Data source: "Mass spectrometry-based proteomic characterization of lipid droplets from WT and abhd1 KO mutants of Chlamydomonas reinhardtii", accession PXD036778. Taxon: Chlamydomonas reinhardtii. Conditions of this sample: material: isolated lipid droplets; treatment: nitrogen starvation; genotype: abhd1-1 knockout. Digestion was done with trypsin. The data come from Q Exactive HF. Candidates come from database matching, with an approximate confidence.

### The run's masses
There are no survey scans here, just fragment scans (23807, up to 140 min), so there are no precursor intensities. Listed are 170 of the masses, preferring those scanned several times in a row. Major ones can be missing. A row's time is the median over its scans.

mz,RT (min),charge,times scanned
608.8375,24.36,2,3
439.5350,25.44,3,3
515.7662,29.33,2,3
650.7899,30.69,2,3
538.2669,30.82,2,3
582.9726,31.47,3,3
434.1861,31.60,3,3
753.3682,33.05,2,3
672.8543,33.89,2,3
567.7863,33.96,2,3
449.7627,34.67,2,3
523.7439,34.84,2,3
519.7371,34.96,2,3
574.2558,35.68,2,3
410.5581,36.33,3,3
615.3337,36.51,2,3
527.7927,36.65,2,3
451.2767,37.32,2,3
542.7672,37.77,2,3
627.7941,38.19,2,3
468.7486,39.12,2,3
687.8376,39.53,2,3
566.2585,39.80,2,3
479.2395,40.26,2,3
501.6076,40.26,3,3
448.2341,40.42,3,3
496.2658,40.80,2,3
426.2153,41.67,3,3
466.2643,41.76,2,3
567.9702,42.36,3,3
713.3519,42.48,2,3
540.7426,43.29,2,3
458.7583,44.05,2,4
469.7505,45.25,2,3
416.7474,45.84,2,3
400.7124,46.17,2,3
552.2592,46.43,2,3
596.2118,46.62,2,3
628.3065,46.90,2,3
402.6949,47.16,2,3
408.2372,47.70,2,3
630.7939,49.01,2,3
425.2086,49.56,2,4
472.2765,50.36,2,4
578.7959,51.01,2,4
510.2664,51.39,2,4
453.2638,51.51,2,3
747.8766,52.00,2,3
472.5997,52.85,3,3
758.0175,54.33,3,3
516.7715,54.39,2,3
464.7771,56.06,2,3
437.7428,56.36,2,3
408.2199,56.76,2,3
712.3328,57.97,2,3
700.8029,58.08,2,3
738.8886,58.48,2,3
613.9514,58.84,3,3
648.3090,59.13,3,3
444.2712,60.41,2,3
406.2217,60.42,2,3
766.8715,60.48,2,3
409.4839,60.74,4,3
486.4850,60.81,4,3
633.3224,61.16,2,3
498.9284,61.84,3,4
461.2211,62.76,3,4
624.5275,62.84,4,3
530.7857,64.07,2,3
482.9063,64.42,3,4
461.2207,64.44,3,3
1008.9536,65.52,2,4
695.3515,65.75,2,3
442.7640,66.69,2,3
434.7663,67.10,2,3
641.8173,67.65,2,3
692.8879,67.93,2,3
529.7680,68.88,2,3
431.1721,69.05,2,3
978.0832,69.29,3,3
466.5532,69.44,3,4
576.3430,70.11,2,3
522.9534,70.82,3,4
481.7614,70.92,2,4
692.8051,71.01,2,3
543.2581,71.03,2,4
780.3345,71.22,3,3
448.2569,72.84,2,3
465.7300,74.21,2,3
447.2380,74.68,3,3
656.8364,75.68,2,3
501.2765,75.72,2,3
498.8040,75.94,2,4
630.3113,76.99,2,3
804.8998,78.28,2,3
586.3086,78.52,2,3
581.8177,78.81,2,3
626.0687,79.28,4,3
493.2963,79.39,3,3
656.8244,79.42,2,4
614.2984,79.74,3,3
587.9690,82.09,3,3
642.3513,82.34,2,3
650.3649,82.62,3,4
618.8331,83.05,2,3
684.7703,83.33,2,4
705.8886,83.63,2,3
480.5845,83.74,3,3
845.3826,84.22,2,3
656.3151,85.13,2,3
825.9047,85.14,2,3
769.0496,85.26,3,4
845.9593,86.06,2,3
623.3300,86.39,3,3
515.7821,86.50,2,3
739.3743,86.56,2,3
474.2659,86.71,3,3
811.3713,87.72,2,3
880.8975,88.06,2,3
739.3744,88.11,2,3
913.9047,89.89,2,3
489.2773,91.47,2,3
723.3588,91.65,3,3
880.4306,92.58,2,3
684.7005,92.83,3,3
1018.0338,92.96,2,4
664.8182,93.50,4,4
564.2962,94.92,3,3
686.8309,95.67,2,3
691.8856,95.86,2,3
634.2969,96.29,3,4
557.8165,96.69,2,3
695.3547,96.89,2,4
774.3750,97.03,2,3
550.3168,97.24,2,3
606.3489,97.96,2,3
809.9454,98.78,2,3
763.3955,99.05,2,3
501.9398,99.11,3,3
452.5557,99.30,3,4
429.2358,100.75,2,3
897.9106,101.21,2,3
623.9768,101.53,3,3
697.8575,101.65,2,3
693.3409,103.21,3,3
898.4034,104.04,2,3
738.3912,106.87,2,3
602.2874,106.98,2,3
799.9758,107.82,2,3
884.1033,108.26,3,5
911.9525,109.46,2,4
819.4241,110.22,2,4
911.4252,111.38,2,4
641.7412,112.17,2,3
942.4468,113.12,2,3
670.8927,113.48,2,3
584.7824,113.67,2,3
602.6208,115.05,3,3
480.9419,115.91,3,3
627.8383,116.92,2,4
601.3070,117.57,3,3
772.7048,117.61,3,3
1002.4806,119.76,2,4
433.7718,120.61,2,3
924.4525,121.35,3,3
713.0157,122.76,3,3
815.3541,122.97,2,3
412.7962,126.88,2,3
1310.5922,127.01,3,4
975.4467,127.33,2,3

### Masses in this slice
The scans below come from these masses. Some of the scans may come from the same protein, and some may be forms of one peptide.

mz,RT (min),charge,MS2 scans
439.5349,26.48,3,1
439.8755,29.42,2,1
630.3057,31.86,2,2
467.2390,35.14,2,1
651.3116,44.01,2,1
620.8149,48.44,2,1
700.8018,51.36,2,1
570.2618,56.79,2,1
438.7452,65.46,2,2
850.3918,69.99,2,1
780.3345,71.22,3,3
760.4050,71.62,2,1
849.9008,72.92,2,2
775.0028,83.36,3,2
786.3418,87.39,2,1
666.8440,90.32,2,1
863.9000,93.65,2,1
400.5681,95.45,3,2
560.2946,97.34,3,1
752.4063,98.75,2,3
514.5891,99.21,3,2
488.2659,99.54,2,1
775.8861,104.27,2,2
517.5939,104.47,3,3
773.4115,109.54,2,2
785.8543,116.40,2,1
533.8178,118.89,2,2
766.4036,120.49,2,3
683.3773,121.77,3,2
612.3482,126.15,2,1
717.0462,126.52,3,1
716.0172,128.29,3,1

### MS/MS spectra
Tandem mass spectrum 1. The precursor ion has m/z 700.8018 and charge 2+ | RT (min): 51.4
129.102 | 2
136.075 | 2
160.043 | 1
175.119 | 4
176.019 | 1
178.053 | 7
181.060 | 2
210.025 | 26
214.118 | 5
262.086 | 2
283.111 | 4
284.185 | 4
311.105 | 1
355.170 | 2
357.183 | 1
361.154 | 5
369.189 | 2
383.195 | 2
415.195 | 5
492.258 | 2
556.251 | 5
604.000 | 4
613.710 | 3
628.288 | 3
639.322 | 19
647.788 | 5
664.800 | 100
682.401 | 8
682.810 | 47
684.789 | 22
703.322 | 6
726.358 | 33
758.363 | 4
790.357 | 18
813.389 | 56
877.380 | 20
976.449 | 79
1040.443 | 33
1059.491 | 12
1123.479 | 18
Fragment matches: {"y8-CH4SO": 976.449, "y7-CH4SO": 813.389, "y6-CH4SO": 726.358, "y8": 1040.443, "y7": 877.380, "y5-CH4SO": 639.322, "y6": 790.357, "y9-CH4SO": 1123.479, "y5": 703.322, "b3": 361.154, "y4": 556.251, "b2": 214.118, "y1": 175.119, "Y immonium": 136.075, "y4-CH4SO": 492.258}
Possible peptides: {"VNM(+15.99)YSSFYM(+15.99)AR": "high, 99%"}
Protein: Betaine lipid synthase (BTA1, Q6DN05)

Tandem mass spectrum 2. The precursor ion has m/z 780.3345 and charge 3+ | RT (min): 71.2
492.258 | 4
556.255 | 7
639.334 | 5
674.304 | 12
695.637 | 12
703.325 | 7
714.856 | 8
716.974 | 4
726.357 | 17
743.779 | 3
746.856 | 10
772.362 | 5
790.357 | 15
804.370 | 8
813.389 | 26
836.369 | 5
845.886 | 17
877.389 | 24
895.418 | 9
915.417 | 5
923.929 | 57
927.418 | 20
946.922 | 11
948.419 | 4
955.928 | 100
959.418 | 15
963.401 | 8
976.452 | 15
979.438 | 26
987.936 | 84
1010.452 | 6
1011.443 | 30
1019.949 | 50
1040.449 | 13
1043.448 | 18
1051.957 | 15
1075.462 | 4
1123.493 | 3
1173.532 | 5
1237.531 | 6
Fragment matches: {"y7-CH4SO": 813.389, "y7": 877.389, "y6-CH4SO": 726.357, "y6": 790.357, "y8-CH4SO": 976.452, "y8": 1040.449, "y4": 556.255, "y5": 703.325, "y4-CH4SO": 492.258}
Possible peptides: {"ATQGYMDRVNM(+31.99)YSSFYM(+15.99)AR": "very low, 25%", "ATQGYM(+31.99)DRVNMYSSFYM(+15.99)AR": "very low, 15%"}
Protein: Betaine lipid synthase (BTA1, Q6DN05), if the peptide is right

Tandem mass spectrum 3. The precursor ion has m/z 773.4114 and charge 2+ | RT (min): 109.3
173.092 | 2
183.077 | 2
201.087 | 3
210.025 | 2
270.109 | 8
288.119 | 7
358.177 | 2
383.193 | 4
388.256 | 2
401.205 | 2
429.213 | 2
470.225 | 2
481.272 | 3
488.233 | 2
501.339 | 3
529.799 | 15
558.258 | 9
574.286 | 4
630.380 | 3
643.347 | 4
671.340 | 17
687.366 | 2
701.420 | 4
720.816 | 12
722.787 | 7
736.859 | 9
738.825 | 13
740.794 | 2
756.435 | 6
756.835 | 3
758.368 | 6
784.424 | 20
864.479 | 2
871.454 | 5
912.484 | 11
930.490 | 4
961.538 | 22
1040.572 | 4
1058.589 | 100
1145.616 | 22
Fragment matches: {"y9": 1058.589, "y10": 1145.616, "y8": 961.538, "internal-PPYAEL": 671.340, "y9++": 529.799, "internal-PPYAE": 558.258, "b3-H2O": 270.109, "b3": 288.119, "internal-PYAEL": 574.286, "b4-H2O": 383.193, "y9-H2O": 1040.572, "y6": 701.420, "y5": 630.380, "y4": 501.339, "b2": 201.087, "y8++": 481.272, "b5": 488.233, "internal-PPYA": 429.213, "b5-H2O": 470.225, "y7": 864.479, "internal-PPY": 358.177, "a2": 173.092, "b4": 401.205, "b2-H2O": 183.077, "y3": 388.256}
Possible peptides: {"(+42.01)-SASLSPPYAELIQK": "fairly high, 85%"}
Protein: Betaine lipid synthase (BTA1, Q6DN05)

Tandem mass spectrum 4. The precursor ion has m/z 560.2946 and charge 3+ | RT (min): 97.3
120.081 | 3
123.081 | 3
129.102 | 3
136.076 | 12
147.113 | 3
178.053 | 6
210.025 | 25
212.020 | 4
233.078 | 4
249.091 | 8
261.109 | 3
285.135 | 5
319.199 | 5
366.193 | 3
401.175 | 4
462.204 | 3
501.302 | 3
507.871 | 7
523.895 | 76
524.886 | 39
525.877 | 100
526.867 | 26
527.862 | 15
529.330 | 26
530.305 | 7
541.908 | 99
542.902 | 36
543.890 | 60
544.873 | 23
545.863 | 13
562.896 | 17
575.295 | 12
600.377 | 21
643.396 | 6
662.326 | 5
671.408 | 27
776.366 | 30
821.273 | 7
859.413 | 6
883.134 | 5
Fragment matches: {"b6": 776.366, "b4": 575.295, "y4": 530.305, "y5": 643.396, "b5": 662.326, "F immonium": 120.081, "b7++": 462.204, "y1-H2O": 129.102, "y1": 147.113}
Possible peptides: {"RLW(+3.99)DSNM(+15.99)LIHFVK": "very low, 35%"}
Protein: Betaine lipid synthase (BTA1, Q6DN05), if the peptide is right

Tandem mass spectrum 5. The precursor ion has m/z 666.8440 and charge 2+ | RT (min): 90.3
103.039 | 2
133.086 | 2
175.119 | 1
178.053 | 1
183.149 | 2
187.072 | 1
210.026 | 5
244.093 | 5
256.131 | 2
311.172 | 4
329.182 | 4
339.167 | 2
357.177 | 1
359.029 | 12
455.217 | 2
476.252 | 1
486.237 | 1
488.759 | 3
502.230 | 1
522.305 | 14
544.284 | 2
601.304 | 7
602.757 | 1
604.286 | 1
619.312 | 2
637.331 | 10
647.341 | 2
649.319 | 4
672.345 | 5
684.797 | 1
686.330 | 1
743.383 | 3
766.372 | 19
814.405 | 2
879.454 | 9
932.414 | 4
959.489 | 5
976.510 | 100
Fragment matches: {"y8": 976.510, "y6": 766.372, "y4": 522.305, "y5": 637.331, "y7": 879.454, "b3": 244.093, "y8-NH3": 959.489, "a4": 329.182, "y8++": 488.759, "internal-PIEN(+0.98)": 455.217, "b4-H2O": 339.167, "y1": 175.119, "b4": 357.177, "b2": 187.072}
Possible peptides: {"ADGIPIEN(+0.98)YIAR": "high, 99%"}
Protein: Betaine lipid synthase (BTA1, Q6DN05)

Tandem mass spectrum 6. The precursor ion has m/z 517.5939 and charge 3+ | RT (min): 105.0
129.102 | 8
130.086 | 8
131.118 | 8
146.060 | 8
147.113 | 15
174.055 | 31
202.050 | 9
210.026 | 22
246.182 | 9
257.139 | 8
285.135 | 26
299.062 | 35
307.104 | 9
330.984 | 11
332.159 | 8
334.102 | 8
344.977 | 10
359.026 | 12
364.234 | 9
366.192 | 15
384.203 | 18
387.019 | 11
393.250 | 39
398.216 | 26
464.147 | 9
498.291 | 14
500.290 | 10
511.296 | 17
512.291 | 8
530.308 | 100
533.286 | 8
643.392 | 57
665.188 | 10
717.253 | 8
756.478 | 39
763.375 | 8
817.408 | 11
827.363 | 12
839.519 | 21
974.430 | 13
Fragment matches: {"y4": 530.308, "y5": 643.392, "y3": 393.250, "y6": 756.478, "internal-IHF": 398.216, "y7-CH4SO": 839.519, "internal-HFV": 384.203, "y1": 147.113, "y2": 246.182, "internal-LIH": 364.234, "internal-DSNM(+15.99)": 464.147, "y1-NH3": 130.086, "b2": 332.159, "y1-H2O": 129.102}
Possible peptides: {"LW(+31.99)DSNM(+15.99)LIHFVK": "fairly high, 85%"}
Protein: Betaine lipid synthase (BTA1, Q6DN05)

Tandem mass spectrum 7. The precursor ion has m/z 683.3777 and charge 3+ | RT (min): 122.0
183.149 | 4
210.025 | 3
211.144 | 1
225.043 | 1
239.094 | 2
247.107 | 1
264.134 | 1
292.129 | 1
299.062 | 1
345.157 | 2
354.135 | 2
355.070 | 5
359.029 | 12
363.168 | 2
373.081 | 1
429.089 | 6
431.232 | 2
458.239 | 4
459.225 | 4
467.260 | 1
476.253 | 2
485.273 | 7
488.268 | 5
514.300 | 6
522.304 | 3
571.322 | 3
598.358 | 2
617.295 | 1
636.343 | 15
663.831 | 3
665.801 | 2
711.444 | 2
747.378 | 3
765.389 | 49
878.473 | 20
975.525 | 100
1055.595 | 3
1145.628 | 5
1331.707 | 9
Fragment matches: {"y8": 975.525, "y6": 765.389, "y7": 878.473, "y5": 636.343, "y12": 1331.707, "y8++": 488.268, "y10": 1145.628, "b4-NH3": 459.225, "b4-H2O": 458.239, "internal-IP-CO": 183.149, "b5-H2O": 571.322, "y6-H2O": 747.378, "y4": 522.304, "b10-H2O": 1055.595, "b3-H2O": 345.157, "b3": 363.168, "y7-NH3++": 431.232, "b4": 476.253, "a2": 264.134, "internal-IP": 211.144, "b2": 292.129, "internal-PIENY": 617.295}
Possible peptides: {"QYALIKADGIPIENYIAR": "high, 99%"}
Protein: Betaine lipid synthase (BTA1, Q6DN05)

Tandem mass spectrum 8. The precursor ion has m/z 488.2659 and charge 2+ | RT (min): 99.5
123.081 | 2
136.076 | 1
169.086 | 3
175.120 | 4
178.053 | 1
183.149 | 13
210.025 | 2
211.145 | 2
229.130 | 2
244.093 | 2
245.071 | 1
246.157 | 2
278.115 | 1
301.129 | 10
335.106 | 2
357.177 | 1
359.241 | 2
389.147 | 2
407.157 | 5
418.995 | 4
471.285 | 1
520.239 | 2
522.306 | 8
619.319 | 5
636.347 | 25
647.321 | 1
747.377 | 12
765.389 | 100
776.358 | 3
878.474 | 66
Against scan 7, the neutral mass is about 1072.59 Da lighter. The peaks in common include scan 7's y4, y5, y6 and y7.
Fragment matches: {"y6": 765.389, "y7": 878.474, "y5": 636.347, "a2": 183.149, "y6-H2O": 747.377, "y4": 522.306, "internal-ENY": 407.157, "y5-NH3": 619.319, "y1": 175.120, "b2": 211.145, "y3": 359.241, "internal-IENY": 520.239, "internal-EN": 244.093, "y2": 246.157, "y2-NH3": 229.130, "internal-ENY-H2O": 389.147, "internal-IEN": 357.177, "internal-NY": 278.115, "Y immonium": 136.076}
Possible peptides: {"PIENYIAR": "high, 99%"}
Protein: Betaine lipid synthase (BTA1, Q6DN05)

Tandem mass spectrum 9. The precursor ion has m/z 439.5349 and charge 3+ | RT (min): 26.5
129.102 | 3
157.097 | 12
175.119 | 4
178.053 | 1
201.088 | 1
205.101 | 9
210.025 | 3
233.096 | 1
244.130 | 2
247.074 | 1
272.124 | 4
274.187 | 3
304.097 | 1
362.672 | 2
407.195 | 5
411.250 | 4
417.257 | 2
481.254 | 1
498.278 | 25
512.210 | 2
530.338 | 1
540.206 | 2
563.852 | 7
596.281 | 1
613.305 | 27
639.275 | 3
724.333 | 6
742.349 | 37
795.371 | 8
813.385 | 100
Fragment matches: {"y7": 813.385, "y6": 742.349, "y5": 613.305, "y4": 498.278, "internal-GV": 157.097, "a2": 205.101, "y7-H2O": 795.371, "y6-H2O": 724.333, "y7++": 407.195, "internal-DGV": 272.124, "y1": 175.119, "y3": 411.250, "y2": 274.187, "internal-GV-CO": 129.102, "y6-H2O++": 362.672, "internal-MDG": 304.097, "y5-NH3": 596.281, "internal-AE": 201.088, "internal-MD": 247.074, "y4-NH3": 481.254, "b2": 233.096}
Possible peptides: {"TMDGVAEN(+0.98)SHVR": "high, 99%"}
Protein: Betaine lipid synthase (BTA1, Q6DN05)

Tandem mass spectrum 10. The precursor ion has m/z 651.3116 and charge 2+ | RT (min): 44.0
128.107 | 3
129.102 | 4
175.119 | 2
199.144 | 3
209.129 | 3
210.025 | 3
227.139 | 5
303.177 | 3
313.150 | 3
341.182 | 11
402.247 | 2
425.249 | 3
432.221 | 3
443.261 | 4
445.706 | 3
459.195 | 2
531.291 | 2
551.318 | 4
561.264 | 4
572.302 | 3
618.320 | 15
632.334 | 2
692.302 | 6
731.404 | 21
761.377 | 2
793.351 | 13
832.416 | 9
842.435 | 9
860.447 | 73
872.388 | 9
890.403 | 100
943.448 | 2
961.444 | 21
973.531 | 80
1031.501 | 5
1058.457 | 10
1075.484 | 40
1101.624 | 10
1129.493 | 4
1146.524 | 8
Fragment matches: {"y7": 890.403, "y9": 1075.484, "y8": 961.444, "y6": 793.351, "b3": 341.182, "y9-NH3": 1058.457, "y7-H2O": 872.388, "y10": 1146.524, "y5": 692.302, "b2": 227.139, "y10-NH3": 1129.493, "y4": 561.264, "y2": 303.177, "a2": 199.144, "y7++": 445.706, "a1": 128.107, "y3": 432.221, "b2-H2O": 209.129, "y1": 175.119}
Possible peptides: {"(+42.01)-LANAPTMEEQR": "medium, 75%"}
Protein: Betaine lipid synthase (BTA1, Q6DN05), if the peptide is right

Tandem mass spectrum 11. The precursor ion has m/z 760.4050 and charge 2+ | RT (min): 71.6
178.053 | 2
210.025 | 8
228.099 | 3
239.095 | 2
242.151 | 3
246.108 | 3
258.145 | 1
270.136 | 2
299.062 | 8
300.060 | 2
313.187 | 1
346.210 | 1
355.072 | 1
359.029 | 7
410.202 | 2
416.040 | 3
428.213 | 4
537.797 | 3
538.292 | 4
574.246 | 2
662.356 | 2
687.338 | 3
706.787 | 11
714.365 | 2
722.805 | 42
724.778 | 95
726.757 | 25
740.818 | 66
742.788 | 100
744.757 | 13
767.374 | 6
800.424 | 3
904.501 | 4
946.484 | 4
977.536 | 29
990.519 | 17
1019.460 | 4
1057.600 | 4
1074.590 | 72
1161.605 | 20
Fragment matches: {"y9": 1074.590, "y8": 977.536, "y10": 1161.605, "b10": 1019.460, "b5-H2O": 428.213, "internal-PP(+15.99)YAEL": 687.338, "b3": 246.108, "y9++": 537.797, "b3-H2O": 228.099, "y2-NH3": 258.145}
Possible peptides: {"SASLSPP(+15.99)YAELIQK": "very low, 35%"}
Protein: Betaine lipid synthase (BTA1, Q6DN05), if the peptide is right

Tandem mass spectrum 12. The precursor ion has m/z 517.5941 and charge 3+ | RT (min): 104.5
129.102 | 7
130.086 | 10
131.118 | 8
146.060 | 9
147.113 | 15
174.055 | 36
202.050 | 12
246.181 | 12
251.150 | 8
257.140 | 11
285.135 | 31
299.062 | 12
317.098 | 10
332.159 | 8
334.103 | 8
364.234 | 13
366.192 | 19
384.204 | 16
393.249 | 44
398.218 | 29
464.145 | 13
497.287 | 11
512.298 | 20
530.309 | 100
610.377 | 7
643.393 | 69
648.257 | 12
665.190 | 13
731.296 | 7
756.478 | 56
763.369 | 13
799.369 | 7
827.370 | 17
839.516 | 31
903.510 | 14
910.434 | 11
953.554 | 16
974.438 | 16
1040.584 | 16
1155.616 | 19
The same precursor as scan 6. The peaks in common include that scan's b2, y1, y2, y3, y4, y5 and y6.
Fragment matches: {"y4": 530.309, "y5": 643.393, "y6": 756.478, "y3": 393.249, "internal-HF": 285.135, "y7-CH4SO": 839.516, "internal-IHF": 398.218, "y4-H2O": 512.298, "y10-CH4SO": 1155.616, "y8-CH4SO": 953.554, "y9-CH4SO": 1040.584, "internal-HFV": 384.204, "y1": 147.113, "y7": 903.510, "internal-LIH": 364.234, "internal-DSNM(+15.99)": 464.145, "y2": 246.181, "b5": 648.257, "internal-HF-CO": 257.140, "internal-IHFV": 497.287, "y1-NH3": 130.086, "internal-IH": 251.150, "b2": 332.159, "internal-W(+31.99)D": 334.103, "b6-CH4SO": 731.296, "y1-H2O": 129.102}
Possible peptides: {"LW(+31.99)DSNM(+15.99)LIHFVK": "fairly high, 90%"}
Protein: Betaine lipid synthase (BTA1, Q6DN05)

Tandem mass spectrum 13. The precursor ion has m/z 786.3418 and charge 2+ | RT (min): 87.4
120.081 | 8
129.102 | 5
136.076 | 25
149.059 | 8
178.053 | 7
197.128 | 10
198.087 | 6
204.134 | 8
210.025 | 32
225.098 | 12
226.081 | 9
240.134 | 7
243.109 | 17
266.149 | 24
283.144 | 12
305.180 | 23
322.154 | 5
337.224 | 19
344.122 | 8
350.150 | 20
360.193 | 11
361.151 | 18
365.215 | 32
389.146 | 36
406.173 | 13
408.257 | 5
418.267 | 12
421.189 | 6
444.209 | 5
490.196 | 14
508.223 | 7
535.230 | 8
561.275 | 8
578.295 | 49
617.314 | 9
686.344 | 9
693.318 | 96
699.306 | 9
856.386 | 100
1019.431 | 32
Fragment matches: {"y7": 856.386, "y6": 693.318, "y5": 578.295, "b3-NH3": 389.146, "y8": 1019.431, "Y immonium": 136.076, "y3": 305.180, "b2": 243.109, "internal-N(+0.98)C(+57.02)LT": 490.196, "b3": 406.173, "y4": 418.267, "b2-H2O": 225.098, "b2-NH3": 226.081, "y5-NH3": 561.275, "b4-H2O": 535.230, "y2": 204.134, "F immonium": 120.081, "y1-H2O": 129.102}
Possible peptides: {"QNYFYYN(+0.98)C(+57.02)LTGK": "high, 99%"}
Protein: Betaine lipid synthase (BTA1, Q6DN05)

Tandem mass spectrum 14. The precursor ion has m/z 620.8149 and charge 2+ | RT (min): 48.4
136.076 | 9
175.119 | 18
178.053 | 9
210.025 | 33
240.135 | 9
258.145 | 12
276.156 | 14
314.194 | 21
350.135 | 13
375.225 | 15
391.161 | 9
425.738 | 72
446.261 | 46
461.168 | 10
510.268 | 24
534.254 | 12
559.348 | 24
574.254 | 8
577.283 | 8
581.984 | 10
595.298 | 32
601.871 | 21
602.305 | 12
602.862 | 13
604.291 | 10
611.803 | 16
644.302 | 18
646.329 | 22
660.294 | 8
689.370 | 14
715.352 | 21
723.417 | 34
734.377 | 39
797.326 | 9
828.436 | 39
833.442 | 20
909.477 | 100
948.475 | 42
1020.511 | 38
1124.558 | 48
Fragment matches: {"y6++": 425.738, "y7-NH3": 948.475, "y5-NH3": 734.377, "y4": 595.298, "b6": 646.329, "y2-NH3": 314.194, "y6-NH3": 833.442, "y1": 175.119, "prec-H2O++": 611.803, "b4": 391.161, "b7": 797.326}
Possible peptides: {"AGFDVRC(+47.98)IRR": "low, 40%"}
Protein: Betaine lipid synthase (BTA1, Q6DN05), if the peptide is right

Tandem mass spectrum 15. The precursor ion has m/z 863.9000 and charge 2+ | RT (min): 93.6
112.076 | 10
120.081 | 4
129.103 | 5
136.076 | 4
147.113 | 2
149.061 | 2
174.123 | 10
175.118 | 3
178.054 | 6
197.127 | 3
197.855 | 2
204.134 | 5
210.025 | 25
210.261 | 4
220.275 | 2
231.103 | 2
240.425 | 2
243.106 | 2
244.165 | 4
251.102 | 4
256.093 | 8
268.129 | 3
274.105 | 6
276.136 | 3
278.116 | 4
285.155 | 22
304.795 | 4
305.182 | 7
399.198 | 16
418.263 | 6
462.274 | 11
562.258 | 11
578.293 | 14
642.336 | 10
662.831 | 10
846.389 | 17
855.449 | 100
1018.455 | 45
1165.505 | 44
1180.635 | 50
Compared with scan 13, the neutral mass is about 155.12 Da heavier. The peaks in common include scan 13's y2, y3, y4 and y5.
Fragment matches: {"y8": 1018.455, "b2": 285.155, "b3": 399.198, "y5": 578.293, "b4": 562.258, "y3": 305.182, "y4": 418.263, "y2": 204.134, "a1": 129.103, "Y immonium": 136.076, "F immonium": 120.081, "b2-NH3": 268.129, "y1": 147.113}
Possible peptides: {"K(+27.99)QNYFYYNC(+57.02)LTGK": "fairly high, 85%"}
Protein: Betaine lipid synthase (BTA1, Q6DN05)

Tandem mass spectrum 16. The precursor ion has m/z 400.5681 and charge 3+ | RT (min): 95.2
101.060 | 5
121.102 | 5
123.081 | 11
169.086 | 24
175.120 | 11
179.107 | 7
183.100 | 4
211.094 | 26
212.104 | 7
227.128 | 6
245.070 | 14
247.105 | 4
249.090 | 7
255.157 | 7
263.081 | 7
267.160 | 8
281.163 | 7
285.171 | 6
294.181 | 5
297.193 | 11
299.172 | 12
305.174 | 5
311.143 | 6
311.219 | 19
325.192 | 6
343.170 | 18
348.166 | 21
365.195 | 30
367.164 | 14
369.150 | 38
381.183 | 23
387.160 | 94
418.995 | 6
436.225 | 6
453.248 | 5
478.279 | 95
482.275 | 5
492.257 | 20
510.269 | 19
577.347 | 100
Fragment matches: {"y4": 577.347, "y3": 478.279, "y2": 365.195, "y2-NH3": 348.166, "b6-H2O": 492.257, "b6": 510.269, "b3": 299.172, "y1": 175.120, "b3-H2O": 281.163, "internal-PGG": 212.104, "b5-NH3": 436.225, "a6": 482.275, "b5": 453.248, "y2++": 183.100}
Possible peptides: {"QVAPGGIVIW(+3.99)R": "fairly high, 90%"}
Protein: Betaine lipid synthase (BTA1, Q6DN05)

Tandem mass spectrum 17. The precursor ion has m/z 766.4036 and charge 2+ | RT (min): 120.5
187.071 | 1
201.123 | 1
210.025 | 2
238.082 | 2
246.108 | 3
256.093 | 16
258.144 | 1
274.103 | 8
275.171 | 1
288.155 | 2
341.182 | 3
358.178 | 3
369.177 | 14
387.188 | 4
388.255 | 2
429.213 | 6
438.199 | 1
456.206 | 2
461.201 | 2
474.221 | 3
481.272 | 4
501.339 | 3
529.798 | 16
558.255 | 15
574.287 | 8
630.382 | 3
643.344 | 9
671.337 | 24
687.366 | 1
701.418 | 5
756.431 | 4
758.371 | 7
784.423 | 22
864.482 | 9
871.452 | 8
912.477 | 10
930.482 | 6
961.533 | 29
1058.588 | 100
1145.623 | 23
Compared with scan 3, the neutral mass is about 14.02 Da lighter. The peaks in common include scan 3's y5, y6, y7, y8, y8++, y9, y9++ and y10. Shifted by that mass: scan 3's b2 to 187.071, b3 to 274.103, b4 to 387.188, b5 to 474.221.
Fragment matches: {"y9": 1058.588, "y8": 961.533, "internal-PPYAEL": 671.337, "y10": 1145.623, "b3-H2O": 256.093, "y9++": 529.798, "internal-PPYAE": 558.255, "b4-H2O": 369.177, "y7": 864.482, "b3": 274.103, "internal-PYAEL": 574.287, "internal-PPYA": 429.213, "y6": 701.418, "y8++": 481.272, "b4": 387.188, "internal-PPY": 358.178, "y4": 501.339, "y5": 630.382, "a3": 246.108, "b5": 474.221, "internal-PYAE": 461.201, "b5-H2O": 456.206, "y3": 388.255, "internal-SLS": 288.155, "y2": 275.171, "y2-NH3": 258.144, "internal-PYAELI": 687.366, "internal-SL": 201.123, "b2": 187.071}
Possible peptides: {"(+27.99)-SASLSPPYAELIQK": "medium, 70%", "S(+27.99)ASLSPPYAELIQK": "very low, 15%", "SAS(+27.99)LSPPYAELIQK": "very low, 5%"}
Protein: Betaine lipid synthase (BTA1, Q6DN05)

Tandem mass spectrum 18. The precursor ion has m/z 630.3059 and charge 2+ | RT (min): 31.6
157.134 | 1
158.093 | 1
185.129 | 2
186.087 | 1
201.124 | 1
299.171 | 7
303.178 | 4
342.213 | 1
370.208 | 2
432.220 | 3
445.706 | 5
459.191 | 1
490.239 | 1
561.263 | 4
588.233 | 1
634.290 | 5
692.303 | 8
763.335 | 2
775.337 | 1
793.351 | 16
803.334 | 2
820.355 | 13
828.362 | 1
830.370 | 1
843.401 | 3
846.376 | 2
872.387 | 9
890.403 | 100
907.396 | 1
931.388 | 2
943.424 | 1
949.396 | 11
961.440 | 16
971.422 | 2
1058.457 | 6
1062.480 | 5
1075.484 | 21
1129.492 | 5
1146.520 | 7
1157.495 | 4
Fragment matches: {"y7": 890.403, "y9": 1075.484, "y8": 961.440, "y6": 793.351, "y7-H2O": 872.387, "y5": 692.303, "y10": 1146.520, "b3": 299.171, "y9-NH3": 1058.457, "y7++": 445.706, "y10-NH3": 1129.492, "y4": 561.263, "y2": 303.178, "y3": 432.220, "b2": 185.129, "b4": 370.208, "internal-AN": 186.087, "a2": 157.134, "internal-PTMEE": 588.233, "y6-H2O": 775.337, "y8-H2O": 943.424, "a4": 342.213, "y1-NH3": 158.093, "internal-PTME": 459.191}
Possible peptides: {"LANAPTMEEQR": "high, 99%"}
Protein: Betaine lipid synthase (BTA1, Q6DN05)

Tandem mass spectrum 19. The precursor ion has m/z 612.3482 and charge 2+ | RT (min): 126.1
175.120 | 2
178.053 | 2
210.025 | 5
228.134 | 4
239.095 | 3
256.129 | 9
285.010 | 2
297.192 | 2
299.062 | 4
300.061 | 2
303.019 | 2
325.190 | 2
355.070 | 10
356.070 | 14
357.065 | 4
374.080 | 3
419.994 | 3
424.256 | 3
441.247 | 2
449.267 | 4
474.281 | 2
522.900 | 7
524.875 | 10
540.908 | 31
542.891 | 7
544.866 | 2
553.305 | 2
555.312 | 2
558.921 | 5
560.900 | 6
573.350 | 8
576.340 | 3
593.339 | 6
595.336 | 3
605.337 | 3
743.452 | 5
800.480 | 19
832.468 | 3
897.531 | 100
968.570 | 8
Fragment matches: {"y8": 897.531, "y7": 800.480, "b2": 256.129, "y4": 573.350, "y9": 968.570, "y6": 743.452, "a2": 228.134, "y8++": 449.267, "internal-PGGIV": 424.256, "y3": 474.281, "y1": 175.120}
Possible peptides: {"(+27.99)-QVAPGGIVIWR": "fairly high, 85%"}
Protein: Betaine lipid synthase (BTA1, Q6DN05)

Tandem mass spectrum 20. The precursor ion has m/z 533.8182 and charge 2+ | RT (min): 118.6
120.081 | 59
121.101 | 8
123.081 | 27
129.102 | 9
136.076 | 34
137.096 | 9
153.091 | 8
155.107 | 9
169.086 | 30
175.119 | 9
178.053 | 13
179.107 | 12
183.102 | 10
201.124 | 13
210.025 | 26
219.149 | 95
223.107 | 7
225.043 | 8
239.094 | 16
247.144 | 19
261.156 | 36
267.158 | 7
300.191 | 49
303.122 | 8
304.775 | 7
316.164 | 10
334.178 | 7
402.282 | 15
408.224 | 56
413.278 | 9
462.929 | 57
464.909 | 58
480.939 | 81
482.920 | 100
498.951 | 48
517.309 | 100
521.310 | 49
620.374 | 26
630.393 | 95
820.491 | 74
Fragment matches: {"a2": 219.149, "y7": 820.491, "F immonium": 120.081, "y3": 408.224, "internal-VSL": 300.191, "y4": 521.310, "y2": 261.156, "y5": 620.374, "b2": 247.144, "b3-H2O": 316.164, "internal-SLVL": 413.278, "y1-H2O": 129.102, "b3": 334.178}
Possible peptides: {"FVSLVLFNK": "high, 99%"}
Protein: Betaine lipid synthase (BTA1, Q6DN05)

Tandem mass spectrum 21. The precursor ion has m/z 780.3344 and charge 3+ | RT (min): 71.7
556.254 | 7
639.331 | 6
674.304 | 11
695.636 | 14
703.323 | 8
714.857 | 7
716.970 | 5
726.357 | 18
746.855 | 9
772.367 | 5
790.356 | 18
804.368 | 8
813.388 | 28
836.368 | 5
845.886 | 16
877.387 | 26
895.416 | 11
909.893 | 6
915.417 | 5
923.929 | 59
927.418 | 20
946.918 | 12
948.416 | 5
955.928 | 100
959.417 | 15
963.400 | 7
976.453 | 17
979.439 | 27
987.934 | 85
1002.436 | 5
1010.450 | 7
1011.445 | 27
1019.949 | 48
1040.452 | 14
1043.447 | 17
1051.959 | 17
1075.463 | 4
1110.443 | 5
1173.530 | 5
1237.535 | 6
Fragment matches: {"y7-CH4SO": 813.388, "y7": 877.387, "y6-CH4SO": 726.357, "y6": 790.356, "y8-CH4SO": 976.453, "y8": 1040.452, "y5": 703.323, "y4": 556.254}
Possible peptides: {"ATQGYMDRVNM(+31.99)YSSFYM(+15.99)AR": "very low, 25%", "ATQGYM(+31.99)DRVNMYSSFYM(+15.99)AR": "very low, 15%"}
Protein: Betaine lipid synthase (BTA1, Q6DN05), if the peptide is right

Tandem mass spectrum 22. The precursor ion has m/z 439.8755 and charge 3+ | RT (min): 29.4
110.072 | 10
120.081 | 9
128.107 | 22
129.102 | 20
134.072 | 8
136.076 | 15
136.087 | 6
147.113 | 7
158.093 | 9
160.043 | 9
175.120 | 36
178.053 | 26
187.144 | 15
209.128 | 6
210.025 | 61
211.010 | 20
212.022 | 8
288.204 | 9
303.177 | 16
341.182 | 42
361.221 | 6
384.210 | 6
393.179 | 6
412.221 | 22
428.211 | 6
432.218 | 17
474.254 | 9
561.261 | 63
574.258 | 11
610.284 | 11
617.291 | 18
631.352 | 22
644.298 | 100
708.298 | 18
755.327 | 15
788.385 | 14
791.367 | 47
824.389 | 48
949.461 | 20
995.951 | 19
Against scan 18, this peptide measures about 58.01 Da heavier. The peaks in common include scan 18's y2, y3 and y4.
Fragment matches: {"y5-CH4SO": 644.298, "y4": 561.261, "b3": 341.182, "y1": 175.120, "a1": 128.107, "b4": 412.221, "y5": 708.298, "y3": 432.218, "y2": 303.177, "y1-NH3": 158.093, "b2-H2O": 209.128}
Possible peptides: {"(+42.01)-LANAPTM(+15.99)EEQR": "fairly high, 90%"}
Protein: Betaine lipid synthase (BTA1, Q6DN05)

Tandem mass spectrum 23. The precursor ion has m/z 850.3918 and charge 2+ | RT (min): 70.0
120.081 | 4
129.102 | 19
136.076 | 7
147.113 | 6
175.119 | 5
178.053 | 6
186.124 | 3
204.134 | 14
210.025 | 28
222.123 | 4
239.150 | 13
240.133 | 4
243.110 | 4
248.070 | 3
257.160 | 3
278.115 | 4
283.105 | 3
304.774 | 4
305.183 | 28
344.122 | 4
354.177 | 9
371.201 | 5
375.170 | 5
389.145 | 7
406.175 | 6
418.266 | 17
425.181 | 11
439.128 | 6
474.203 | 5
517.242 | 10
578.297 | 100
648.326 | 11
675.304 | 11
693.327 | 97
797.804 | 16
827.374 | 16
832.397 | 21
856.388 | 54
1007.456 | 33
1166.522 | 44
Against scan 13, the neutral mass is about 128.10 Da heavier. Shared peaks include scan 13's y2, y3, y4, y5, y6 and y7. Shifted by that mass: that scan's b2 to 371.201 (b3 here).
Fragment matches: {"y5": 578.297, "y6": 693.327, "y7": 856.388, "y9": 1166.522, "b7": 1007.456, "y3": 305.183, "y1-H2O": 129.102, "y4": 418.266, "b6-NH3": 827.374, "y2": 204.134, "b2-H2O": 239.150, "internal-NYF": 425.181, "b4-NH3": 517.242, "b3-NH3": 354.177, "Y immonium": 136.076, "internal-YN(+0.98)C(+57.02)": 439.128, "internal-QNY": 406.175, "y1": 147.113, "internal-YFY": 474.203, "internal-C(+57.02)LT": 375.170, "b3": 371.201, "internal-NY": 278.115, "b2-NH3": 240.133, "F immonium": 120.081, "internal-QN": 243.110, "b2": 257.160, "y2-H2O": 186.124}
Possible peptides: {"KQNYFYYN(+0.98)C(+57.02)LTGK": "high, 99%"}
Protein: Betaine lipid synthase (BTA1, Q6DN05)

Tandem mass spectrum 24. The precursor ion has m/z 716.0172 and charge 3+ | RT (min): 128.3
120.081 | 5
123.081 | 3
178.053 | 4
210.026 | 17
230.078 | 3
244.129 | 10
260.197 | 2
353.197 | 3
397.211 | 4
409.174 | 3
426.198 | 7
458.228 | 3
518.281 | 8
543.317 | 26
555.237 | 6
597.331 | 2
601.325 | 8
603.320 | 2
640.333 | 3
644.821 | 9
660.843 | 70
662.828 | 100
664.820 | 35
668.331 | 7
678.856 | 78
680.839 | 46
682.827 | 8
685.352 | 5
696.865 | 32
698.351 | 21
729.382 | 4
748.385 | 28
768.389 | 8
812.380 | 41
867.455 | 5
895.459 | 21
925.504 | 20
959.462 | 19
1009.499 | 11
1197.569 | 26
Fragment matches: {"y11++": 680.839, "y6": 812.380, "y6-CH4SO": 748.385, "y7-CH4SO": 895.459, "y7": 959.462, "y8-CH4SO": 1009.499, "b3": 244.129, "b8-H2O": 768.389, "y4": 518.281, "b7-NH3": 668.331, "b6-NH3": 555.237, "F immonium": 120.081, "b7": 685.352, "b9-H2O": 867.455, "b5": 458.228, "y2": 260.197}
Possible peptides: {"SGVVDNLTVSTNFFM(+15.99)EELK": "fairly high, 90%"}
Protein: Betaine lipid synthase (BTA1, Q6DN05)

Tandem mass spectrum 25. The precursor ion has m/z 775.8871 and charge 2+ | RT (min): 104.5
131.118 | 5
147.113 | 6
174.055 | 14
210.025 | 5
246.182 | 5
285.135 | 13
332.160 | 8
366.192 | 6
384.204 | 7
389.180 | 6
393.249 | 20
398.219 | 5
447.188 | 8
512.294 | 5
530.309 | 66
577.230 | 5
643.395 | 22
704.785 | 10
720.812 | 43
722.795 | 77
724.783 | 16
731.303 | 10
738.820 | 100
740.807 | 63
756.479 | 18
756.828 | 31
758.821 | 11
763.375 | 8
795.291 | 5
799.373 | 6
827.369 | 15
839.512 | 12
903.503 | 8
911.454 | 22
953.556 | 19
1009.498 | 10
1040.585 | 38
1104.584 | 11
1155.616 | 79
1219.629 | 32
Same neutral mass as scan 6, in a different charge state and at about the same time. Recurring here: scan 6's b2, y1, y2, y3, y4, y5 and y6.
Fragment matches: {"y10-CH4SO": 1155.616, "y4": 530.309, "y9-CH4SO": 1040.585, "y10": 1219.629, "y5": 643.395, "y3": 393.249, "y8-CH4SO": 953.556, "y6": 756.479, "y7-CH4SO": 839.512, "y9": 1104.584, "b6-CH4SO": 731.303, "y7": 903.503, "b2": 332.160, "b3": 447.188, "internal-HFV": 384.204, "y1": 147.113, "y2": 246.182, "internal-IHF": 398.219, "y4-H2O": 512.294, "b6": 795.291}
Possible peptides: {"LW(+31.99)DSNM(+15.99)LIHFVK": "fairly high, 90%"}
Protein: Betaine lipid synthase (BTA1, Q6DN05)

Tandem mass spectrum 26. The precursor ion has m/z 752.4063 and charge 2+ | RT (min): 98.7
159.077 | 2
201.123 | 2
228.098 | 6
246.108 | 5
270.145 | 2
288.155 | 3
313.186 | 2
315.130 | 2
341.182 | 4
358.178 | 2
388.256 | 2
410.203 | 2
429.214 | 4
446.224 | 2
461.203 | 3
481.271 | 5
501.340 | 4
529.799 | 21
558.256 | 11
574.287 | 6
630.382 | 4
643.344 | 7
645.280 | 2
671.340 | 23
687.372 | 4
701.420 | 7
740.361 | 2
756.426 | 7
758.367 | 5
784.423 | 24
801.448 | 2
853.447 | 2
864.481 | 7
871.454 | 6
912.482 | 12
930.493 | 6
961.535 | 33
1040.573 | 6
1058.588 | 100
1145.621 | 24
Compared with scan 3, this peptide measures about 42.01 Da lighter. Recurring here: scan 3's y5, y6, y7, y8, y8++, y9, y9++ and y10. Shifted by that mass: that scan's b2 to 159.077, b3 to 246.108, b5 to 446.224.
Fragment matches: {"y9": 1058.588, "y8": 961.535, "y10": 1145.621, "internal-PPYAEL": 671.340, "y9++": 529.799, "internal-PPYAE": 558.256, "y7": 864.481, "y6": 701.420, "y9-H2O": 1040.573, "internal-PYAEL": 574.287, "b3-H2O": 228.098, "y8++": 481.271, "b3": 246.108, "internal-PYAELI": 687.372, "y4": 501.340, "internal-PPYA": 429.214, "b4-H2O": 341.182, "y5": 630.382, "internal-PYAE": 461.203, "internal-SLS": 288.155, "b5": 446.224, "internal-PPY": 358.178, "y3": 388.256, "b2": 159.077, "internal-SL": 201.123, "internal-SLS-H2O": 270.145}
Possible peptides: {"SASLSPPYAELIQK": "high, 99%"}
Protein: Betaine lipid synthase (BTA1, Q6DN05)

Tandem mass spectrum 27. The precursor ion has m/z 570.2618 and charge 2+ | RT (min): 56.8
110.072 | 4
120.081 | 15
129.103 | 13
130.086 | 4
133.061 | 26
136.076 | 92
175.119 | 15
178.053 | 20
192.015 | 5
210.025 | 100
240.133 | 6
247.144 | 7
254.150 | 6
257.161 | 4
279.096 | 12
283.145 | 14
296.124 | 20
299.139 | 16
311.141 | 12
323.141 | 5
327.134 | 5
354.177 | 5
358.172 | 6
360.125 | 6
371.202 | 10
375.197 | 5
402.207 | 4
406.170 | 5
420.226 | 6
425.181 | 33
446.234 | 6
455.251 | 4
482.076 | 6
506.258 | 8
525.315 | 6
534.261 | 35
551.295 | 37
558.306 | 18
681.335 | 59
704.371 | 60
Compared with scan 23, the neutral mass is about 560.26 Da lighter. Recurring here: that scan's b2 and b3. Moved by the same mass: that scan's y7 to 296.124 (y2 here).
Fragment matches: {"Y immonium": 136.076, "b5": 681.335, "b4": 534.261, "internal-NYF": 425.181, "y1": 133.061, "y2": 296.124, "F immonium": 120.081, "y2-NH3": 279.096, "b3": 371.202, "b2-NH3": 240.133, "internal-QNY": 406.170, "b3-NH3": 354.177, "b2": 257.161}
Possible peptides: {"KQNYFYYN": "high, 99%"}
Protein: Betaine lipid synthase (BTA1, Q6DN05)

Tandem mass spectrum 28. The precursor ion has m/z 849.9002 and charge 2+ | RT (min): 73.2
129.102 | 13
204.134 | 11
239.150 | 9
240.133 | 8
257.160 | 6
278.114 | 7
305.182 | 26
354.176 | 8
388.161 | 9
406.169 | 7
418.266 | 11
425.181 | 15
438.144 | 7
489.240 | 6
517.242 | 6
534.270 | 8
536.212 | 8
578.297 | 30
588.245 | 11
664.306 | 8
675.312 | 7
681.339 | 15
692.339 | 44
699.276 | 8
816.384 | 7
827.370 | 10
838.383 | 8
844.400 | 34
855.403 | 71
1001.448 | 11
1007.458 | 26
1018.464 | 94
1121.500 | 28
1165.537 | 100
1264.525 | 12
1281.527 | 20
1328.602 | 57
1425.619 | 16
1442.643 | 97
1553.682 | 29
Relative to scan 23, this peptide measures about 0.98 Da lighter. Shared peaks include that scan's b2, b7, y2, y3, y4 and y5. Shifted by that mass: scan 23's y6 to 692.339, y7 to 855.403, y9 to 1165.537.
Fragment matches: {"y9": 1165.537, "y11": 1442.643, "y8": 1018.464, "y7": 855.403, "y10": 1328.602, "y6": 692.339, "b6": 844.400, "y5": 578.297, "y12-NH3": 1553.682, "b8": 1121.500, "y3": 305.182, "b7": 1007.458, "b9": 1281.527, "y11-NH3": 1425.619, "b5": 681.339, "internal-NYF": 425.181, "y1-H2O": 129.102, "y4": 418.266, "y2": 204.134, "internal-NYFY": 588.245, "y8-NH3": 1001.448, "b6-NH3": 827.370, "b2-H2O": 239.150, "y7-NH3": 838.383, "b3-NH3": 354.176, "b4": 534.270, "b2-NH3": 240.133, "b5-NH3": 664.306, "internal-NY": 278.114, "internal-QNY": 406.169, "y6-NH3": 675.312, "internal-YNC(+57.02)": 438.144, "b2": 257.160, "b4-NH3": 517.242}
Possible peptides: {"KQNYFYYNC(+57.02)LTGK": "high, 99%"}
Protein: Betaine lipid synthase (BTA1, Q6DN05)

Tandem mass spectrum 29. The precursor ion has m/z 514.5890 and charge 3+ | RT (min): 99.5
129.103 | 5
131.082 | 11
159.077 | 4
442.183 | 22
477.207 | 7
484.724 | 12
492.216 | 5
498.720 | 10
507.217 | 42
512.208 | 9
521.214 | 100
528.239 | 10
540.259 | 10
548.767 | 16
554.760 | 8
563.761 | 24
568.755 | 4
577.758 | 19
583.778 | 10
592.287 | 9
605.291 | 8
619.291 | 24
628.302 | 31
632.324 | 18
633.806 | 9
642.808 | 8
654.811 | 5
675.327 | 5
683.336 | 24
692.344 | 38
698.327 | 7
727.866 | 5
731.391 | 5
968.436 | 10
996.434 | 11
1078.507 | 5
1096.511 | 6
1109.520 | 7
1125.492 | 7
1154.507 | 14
Fragment matches: {"y12++": 692.344, "y12-H2O++": 683.336, "y9++": 548.767, "b11": 1154.507, "a2": 131.082, "y10-NH3++": 583.778, "y9-NH3++": 540.259, "y10++": 592.287, "y13++": 727.866, "y1-H2O": 129.103, "b2": 159.077}
Possible peptides: {"SASLSPPYAELIQK plus a calcium ion in place of two protons (+37.947 Da), site not determined": "very low, 30%"}
Protein: Betaine lipid synthase (BTA1, Q6DN05), if the peptide is right

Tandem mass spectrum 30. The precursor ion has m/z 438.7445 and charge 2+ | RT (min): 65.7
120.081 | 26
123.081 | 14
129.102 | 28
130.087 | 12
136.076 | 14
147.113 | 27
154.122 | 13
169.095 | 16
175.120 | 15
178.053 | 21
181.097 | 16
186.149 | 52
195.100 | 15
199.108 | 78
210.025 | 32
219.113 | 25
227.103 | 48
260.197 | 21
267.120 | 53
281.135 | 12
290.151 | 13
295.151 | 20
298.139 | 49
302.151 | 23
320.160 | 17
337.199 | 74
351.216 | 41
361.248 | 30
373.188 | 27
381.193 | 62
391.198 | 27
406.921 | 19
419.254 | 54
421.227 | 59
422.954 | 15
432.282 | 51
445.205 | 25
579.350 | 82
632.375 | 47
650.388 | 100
Fragment matches: {"y6": 650.388, "y5": 579.350, "a2": 199.108, "y4": 432.282, "b3": 298.139, "b2": 227.103, "y6-H2O": 632.375, "y3": 361.248, "y1-H2O": 129.102, "y1": 147.113, "internal-AFAT": 391.198, "F immonium": 120.081, "b4": 445.205, "internal-AF": 219.113, "internal-FAT-H2O": 302.151, "y2": 260.197, "internal-FAT": 320.160, "internal-AAF": 290.151, "y1-NH3": 130.087}
Possible peptides: {"(+26.02)-EAAFATLK": "fairly high, 90%"}
Protein: Betaine lipid synthase (BTA1, Q6DN05)

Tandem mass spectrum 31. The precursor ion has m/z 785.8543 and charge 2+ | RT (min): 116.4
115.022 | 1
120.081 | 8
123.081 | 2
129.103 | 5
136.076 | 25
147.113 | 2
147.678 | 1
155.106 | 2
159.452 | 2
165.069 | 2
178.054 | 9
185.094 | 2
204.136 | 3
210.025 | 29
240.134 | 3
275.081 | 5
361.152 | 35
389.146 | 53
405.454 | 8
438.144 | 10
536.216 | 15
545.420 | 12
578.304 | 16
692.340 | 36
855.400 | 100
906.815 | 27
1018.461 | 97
Compared with scan 13, this peptide measures about 0.98 Da lighter. Shared peaks include that scan's y2 and y5. Moved by the same mass: that scan's y6 to 692.340, y7 to 855.400, y8 to 1018.461.
Fragment matches: {"y7": 855.400, "y8": 1018.461, "b3-NH3": 389.146, "y6": 692.340, "Y immonium": 136.076, "y5": 578.304, "b4-NH3": 536.216, "internal-YNC(+57.02)": 438.144, "F immonium": 120.081, "internal-NC(+57.02)": 275.081, "y1-H2O": 129.103, "y2": 204.136, "y1": 147.113}
Possible peptides: {"QNYFYYNC(+57.02)LTGK": "high, 99%"}
Protein: Betaine lipid synthase (BTA1, Q6DN05)

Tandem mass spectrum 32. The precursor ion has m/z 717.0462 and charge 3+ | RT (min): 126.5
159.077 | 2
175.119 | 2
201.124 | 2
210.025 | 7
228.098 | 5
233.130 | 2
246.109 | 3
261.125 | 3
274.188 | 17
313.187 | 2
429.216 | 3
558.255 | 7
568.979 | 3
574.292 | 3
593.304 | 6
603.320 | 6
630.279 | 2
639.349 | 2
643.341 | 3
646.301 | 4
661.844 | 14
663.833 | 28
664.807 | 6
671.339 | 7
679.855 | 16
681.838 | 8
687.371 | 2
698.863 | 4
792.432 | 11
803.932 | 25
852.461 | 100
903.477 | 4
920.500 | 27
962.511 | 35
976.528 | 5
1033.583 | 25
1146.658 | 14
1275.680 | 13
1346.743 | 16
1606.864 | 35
Compared with scan 26, this peptide measures about 645.32 Da heavier. The peaks in common include that scan's b2 and b3. Shifted by that mass, divided by the ion's charge: that scan's y3 to 1033.583 (y9 here), y4 to 1146.658 (y10 here), y6 to 1346.743 (y12 here), y8 to 1606.864 (y14 here), y8++ to 803.932 (y14++ here).
Fragment matches: {"y15++": 852.461, "y14": 1606.864, "y8": 920.500, "y9": 1033.583, "y14++": 803.932, "y2": 274.188, "y12": 1346.743, "y10": 1146.658, "y7": 792.432, "internal-PPYAEL": 671.339, "internal-PPYAE": 558.255, "y5": 593.304, "b3-H2O": 228.098, "y8-NH3": 903.477, "internal-PPYA": 429.216, "b3": 246.109, "internal-PY": 261.125, "internal-PYAEL": 574.292, "b2": 159.077, "internal-PY-CO": 233.130, "internal-SL": 201.124, "y1": 175.119, "internal-PYAELI": 687.371}
Possible peptides: {"SASLSPPYAELIQKAGFDVR": "high, 99%"}
Protein: Betaine lipid synthase (BTA1, Q6DN05)

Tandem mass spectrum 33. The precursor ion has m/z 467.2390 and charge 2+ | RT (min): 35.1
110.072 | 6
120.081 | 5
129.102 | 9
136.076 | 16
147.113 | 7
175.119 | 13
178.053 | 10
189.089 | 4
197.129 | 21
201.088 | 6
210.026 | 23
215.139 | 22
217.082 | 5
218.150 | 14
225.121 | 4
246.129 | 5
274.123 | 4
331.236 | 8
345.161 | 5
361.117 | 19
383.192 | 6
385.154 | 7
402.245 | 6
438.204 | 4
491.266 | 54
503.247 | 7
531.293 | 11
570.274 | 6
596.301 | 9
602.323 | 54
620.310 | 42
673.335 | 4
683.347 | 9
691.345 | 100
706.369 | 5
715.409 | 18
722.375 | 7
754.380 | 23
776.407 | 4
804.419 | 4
Fragment matches: {"y6": 691.345, "y4": 491.266, "y5": 620.310, "a2": 215.139, "internal-AEC(+57.02)": 361.117, "y2": 218.150, "y1-H2O": 129.102, "y3": 331.236, "y1": 147.113, "internal-AE": 201.088, "internal-C(+57.02)L-CO": 246.129, "internal-C(+57.02)LA": 345.161, "y6-H2O": 673.335, "b2-H2O": 225.121, "internal-C(+57.02)L": 274.123}
Possible peptides: {"ELAEC(+57.02)LAK": "high, 99%"}
Protein: Betaine lipid synthase (BTA1, Q6DN05)

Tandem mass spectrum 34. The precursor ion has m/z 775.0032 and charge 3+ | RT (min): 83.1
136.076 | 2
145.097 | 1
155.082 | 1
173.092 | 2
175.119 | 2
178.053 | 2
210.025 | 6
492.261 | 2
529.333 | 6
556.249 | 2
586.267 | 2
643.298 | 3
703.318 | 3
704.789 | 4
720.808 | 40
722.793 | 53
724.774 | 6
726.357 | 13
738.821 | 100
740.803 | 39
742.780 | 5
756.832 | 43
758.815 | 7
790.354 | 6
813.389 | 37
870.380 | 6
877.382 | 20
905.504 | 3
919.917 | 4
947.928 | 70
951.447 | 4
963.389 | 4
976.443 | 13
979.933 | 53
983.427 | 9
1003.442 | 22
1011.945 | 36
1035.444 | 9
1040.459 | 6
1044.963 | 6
Against scan 1, the neutral mass is about 922.40 Da heavier. Shared peaks include that scan's y1, y4, y5, y6, y7 and y8.
Fragment matches: {"y16-CH4SO++": 979.933, "y7-CH4SO": 813.389, "y16++": 1011.945, "y7": 877.382, "y6-CH4SO": 726.357, "y15++": 983.427, "b13-NH3++": 758.815, "y6": 790.354, "y8": 1040.459, "y5": 703.318, "Y immonium": 136.076, "y4": 556.249, "b2": 173.092, "y1": 175.119, "y4-CH4SO": 492.261, "a2": 145.097, "b2-H2O": 155.082}
Possible peptides: {"ATQGYMDRVNM(+15.99)YSSFYM(+15.99)AR": "medium, 65%", "ATQGYM(+15.99)DRVNMYSSFYM(+15.99)AR": "very low, 25%"}
Protein: Betaine lipid synthase (BTA1, Q6DN05)

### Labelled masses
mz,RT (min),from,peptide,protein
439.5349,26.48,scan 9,TMDGVAEN(+0.98)SHVR,BTA1
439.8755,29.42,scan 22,(+42.01)-LANAPTM(+15.99)EEQR,BTA1
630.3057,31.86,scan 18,LANAPTMEEQR,BTA1
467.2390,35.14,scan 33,ELAEC(+57.02)LAK,BTA1
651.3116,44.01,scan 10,(+42.01)-LANAPTMEEQR (uncertain),"BTA1, if the peptide is right"
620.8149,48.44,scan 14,AGFDVRC(+47.98)IRR (only a guess),"BTA1, if the peptide is right"
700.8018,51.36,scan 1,VNM(+15.99)YSSFYM(+15.99)AR,BTA1
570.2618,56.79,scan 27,KQNYFYYN,BTA1
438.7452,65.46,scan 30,(+26.02)-EAAFATLK,BTA1
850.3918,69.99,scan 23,KQNYFYYN(+0.98)C(+57.02)LTGK,BTA1
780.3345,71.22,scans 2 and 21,ATQGYMDRVNM(+31.99)YSSFYM(+15.99)AR (only a guess),"BTA1, if the peptide is right"
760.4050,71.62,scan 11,SASLSPP(+15.99)YAELIQK (only a guess),"BTA1, if the peptide is right"
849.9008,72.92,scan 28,KQNYFYYNC(+57.02)LTGK,BTA1
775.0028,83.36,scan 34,ATQGYMDRVNM(+15.99)YSSFYM(+15.99)AR (site uncertain),BTA1
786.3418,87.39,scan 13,QNYFYYN(+0.98)C(+57.02)LTGK,BTA1
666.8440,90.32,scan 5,ADGIPIEN(+0.98)YIAR,BTA1
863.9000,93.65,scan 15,K(+27.99)QNYFYYNC(+57.02)LTGK,BTA1
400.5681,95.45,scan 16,QVAPGGIVIW(+3.99)R,BTA1
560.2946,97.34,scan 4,RLW(+3.99)DSNM(+15.99)LIHFVK (only a guess),"BTA1, if the peptide is right"
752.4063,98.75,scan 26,SASLSPPYAELIQK,BTA1
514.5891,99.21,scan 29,SASLSPPYAELIQK + a calcium ion in place of two protons (+37.947 Da) (site open) (only a guess),"BTA1, if the peptide is right"
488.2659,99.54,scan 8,PIENYIAR,BTA1
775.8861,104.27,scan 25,LW(+31.99)DSNM(+15.99)LIHFVK,BTA1
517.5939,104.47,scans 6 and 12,LW(+31.99)DSNM(+15.99)LIHFVK,BTA1
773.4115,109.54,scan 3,(+42.01)-SASLSPPYAELIQK,BTA1
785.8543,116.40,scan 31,QNYFYYNC(+57.02)LTGK,BTA1
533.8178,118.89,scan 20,FVSLVLFNK,BTA1
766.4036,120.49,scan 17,(+27.99)-SASLSPPYAELIQK (site uncertain),BTA1
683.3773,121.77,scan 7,QYALIKADGIPIENYIAR,BTA1
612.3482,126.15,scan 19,(+27.99)-QVAPGGIVIWR,BTA1
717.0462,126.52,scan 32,SASLSPPYAELIQKAGFDVR,BTA1
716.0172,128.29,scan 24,SGVVDNLTVSTNFFM(+15.99)EELK,BTA1

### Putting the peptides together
- Scans 1, 3, 5, 6, 7, 8, 9, 12, 13, 15, 16, 17, 18, 19, 20, 22, 23, 24, 25, 26, 27, 28, 30, 31, 32, 33 and 34: 18 peptides of Betaine lipid synthase (BTA1, Q6DN05). These scans cover residues 437-447, 449-460, 473-481, 494-536, 548-574, 597-635 and 640-658 of its 666 residues. Scans 2, 4, 10, 11, 14, 21 and 29 may belong here too.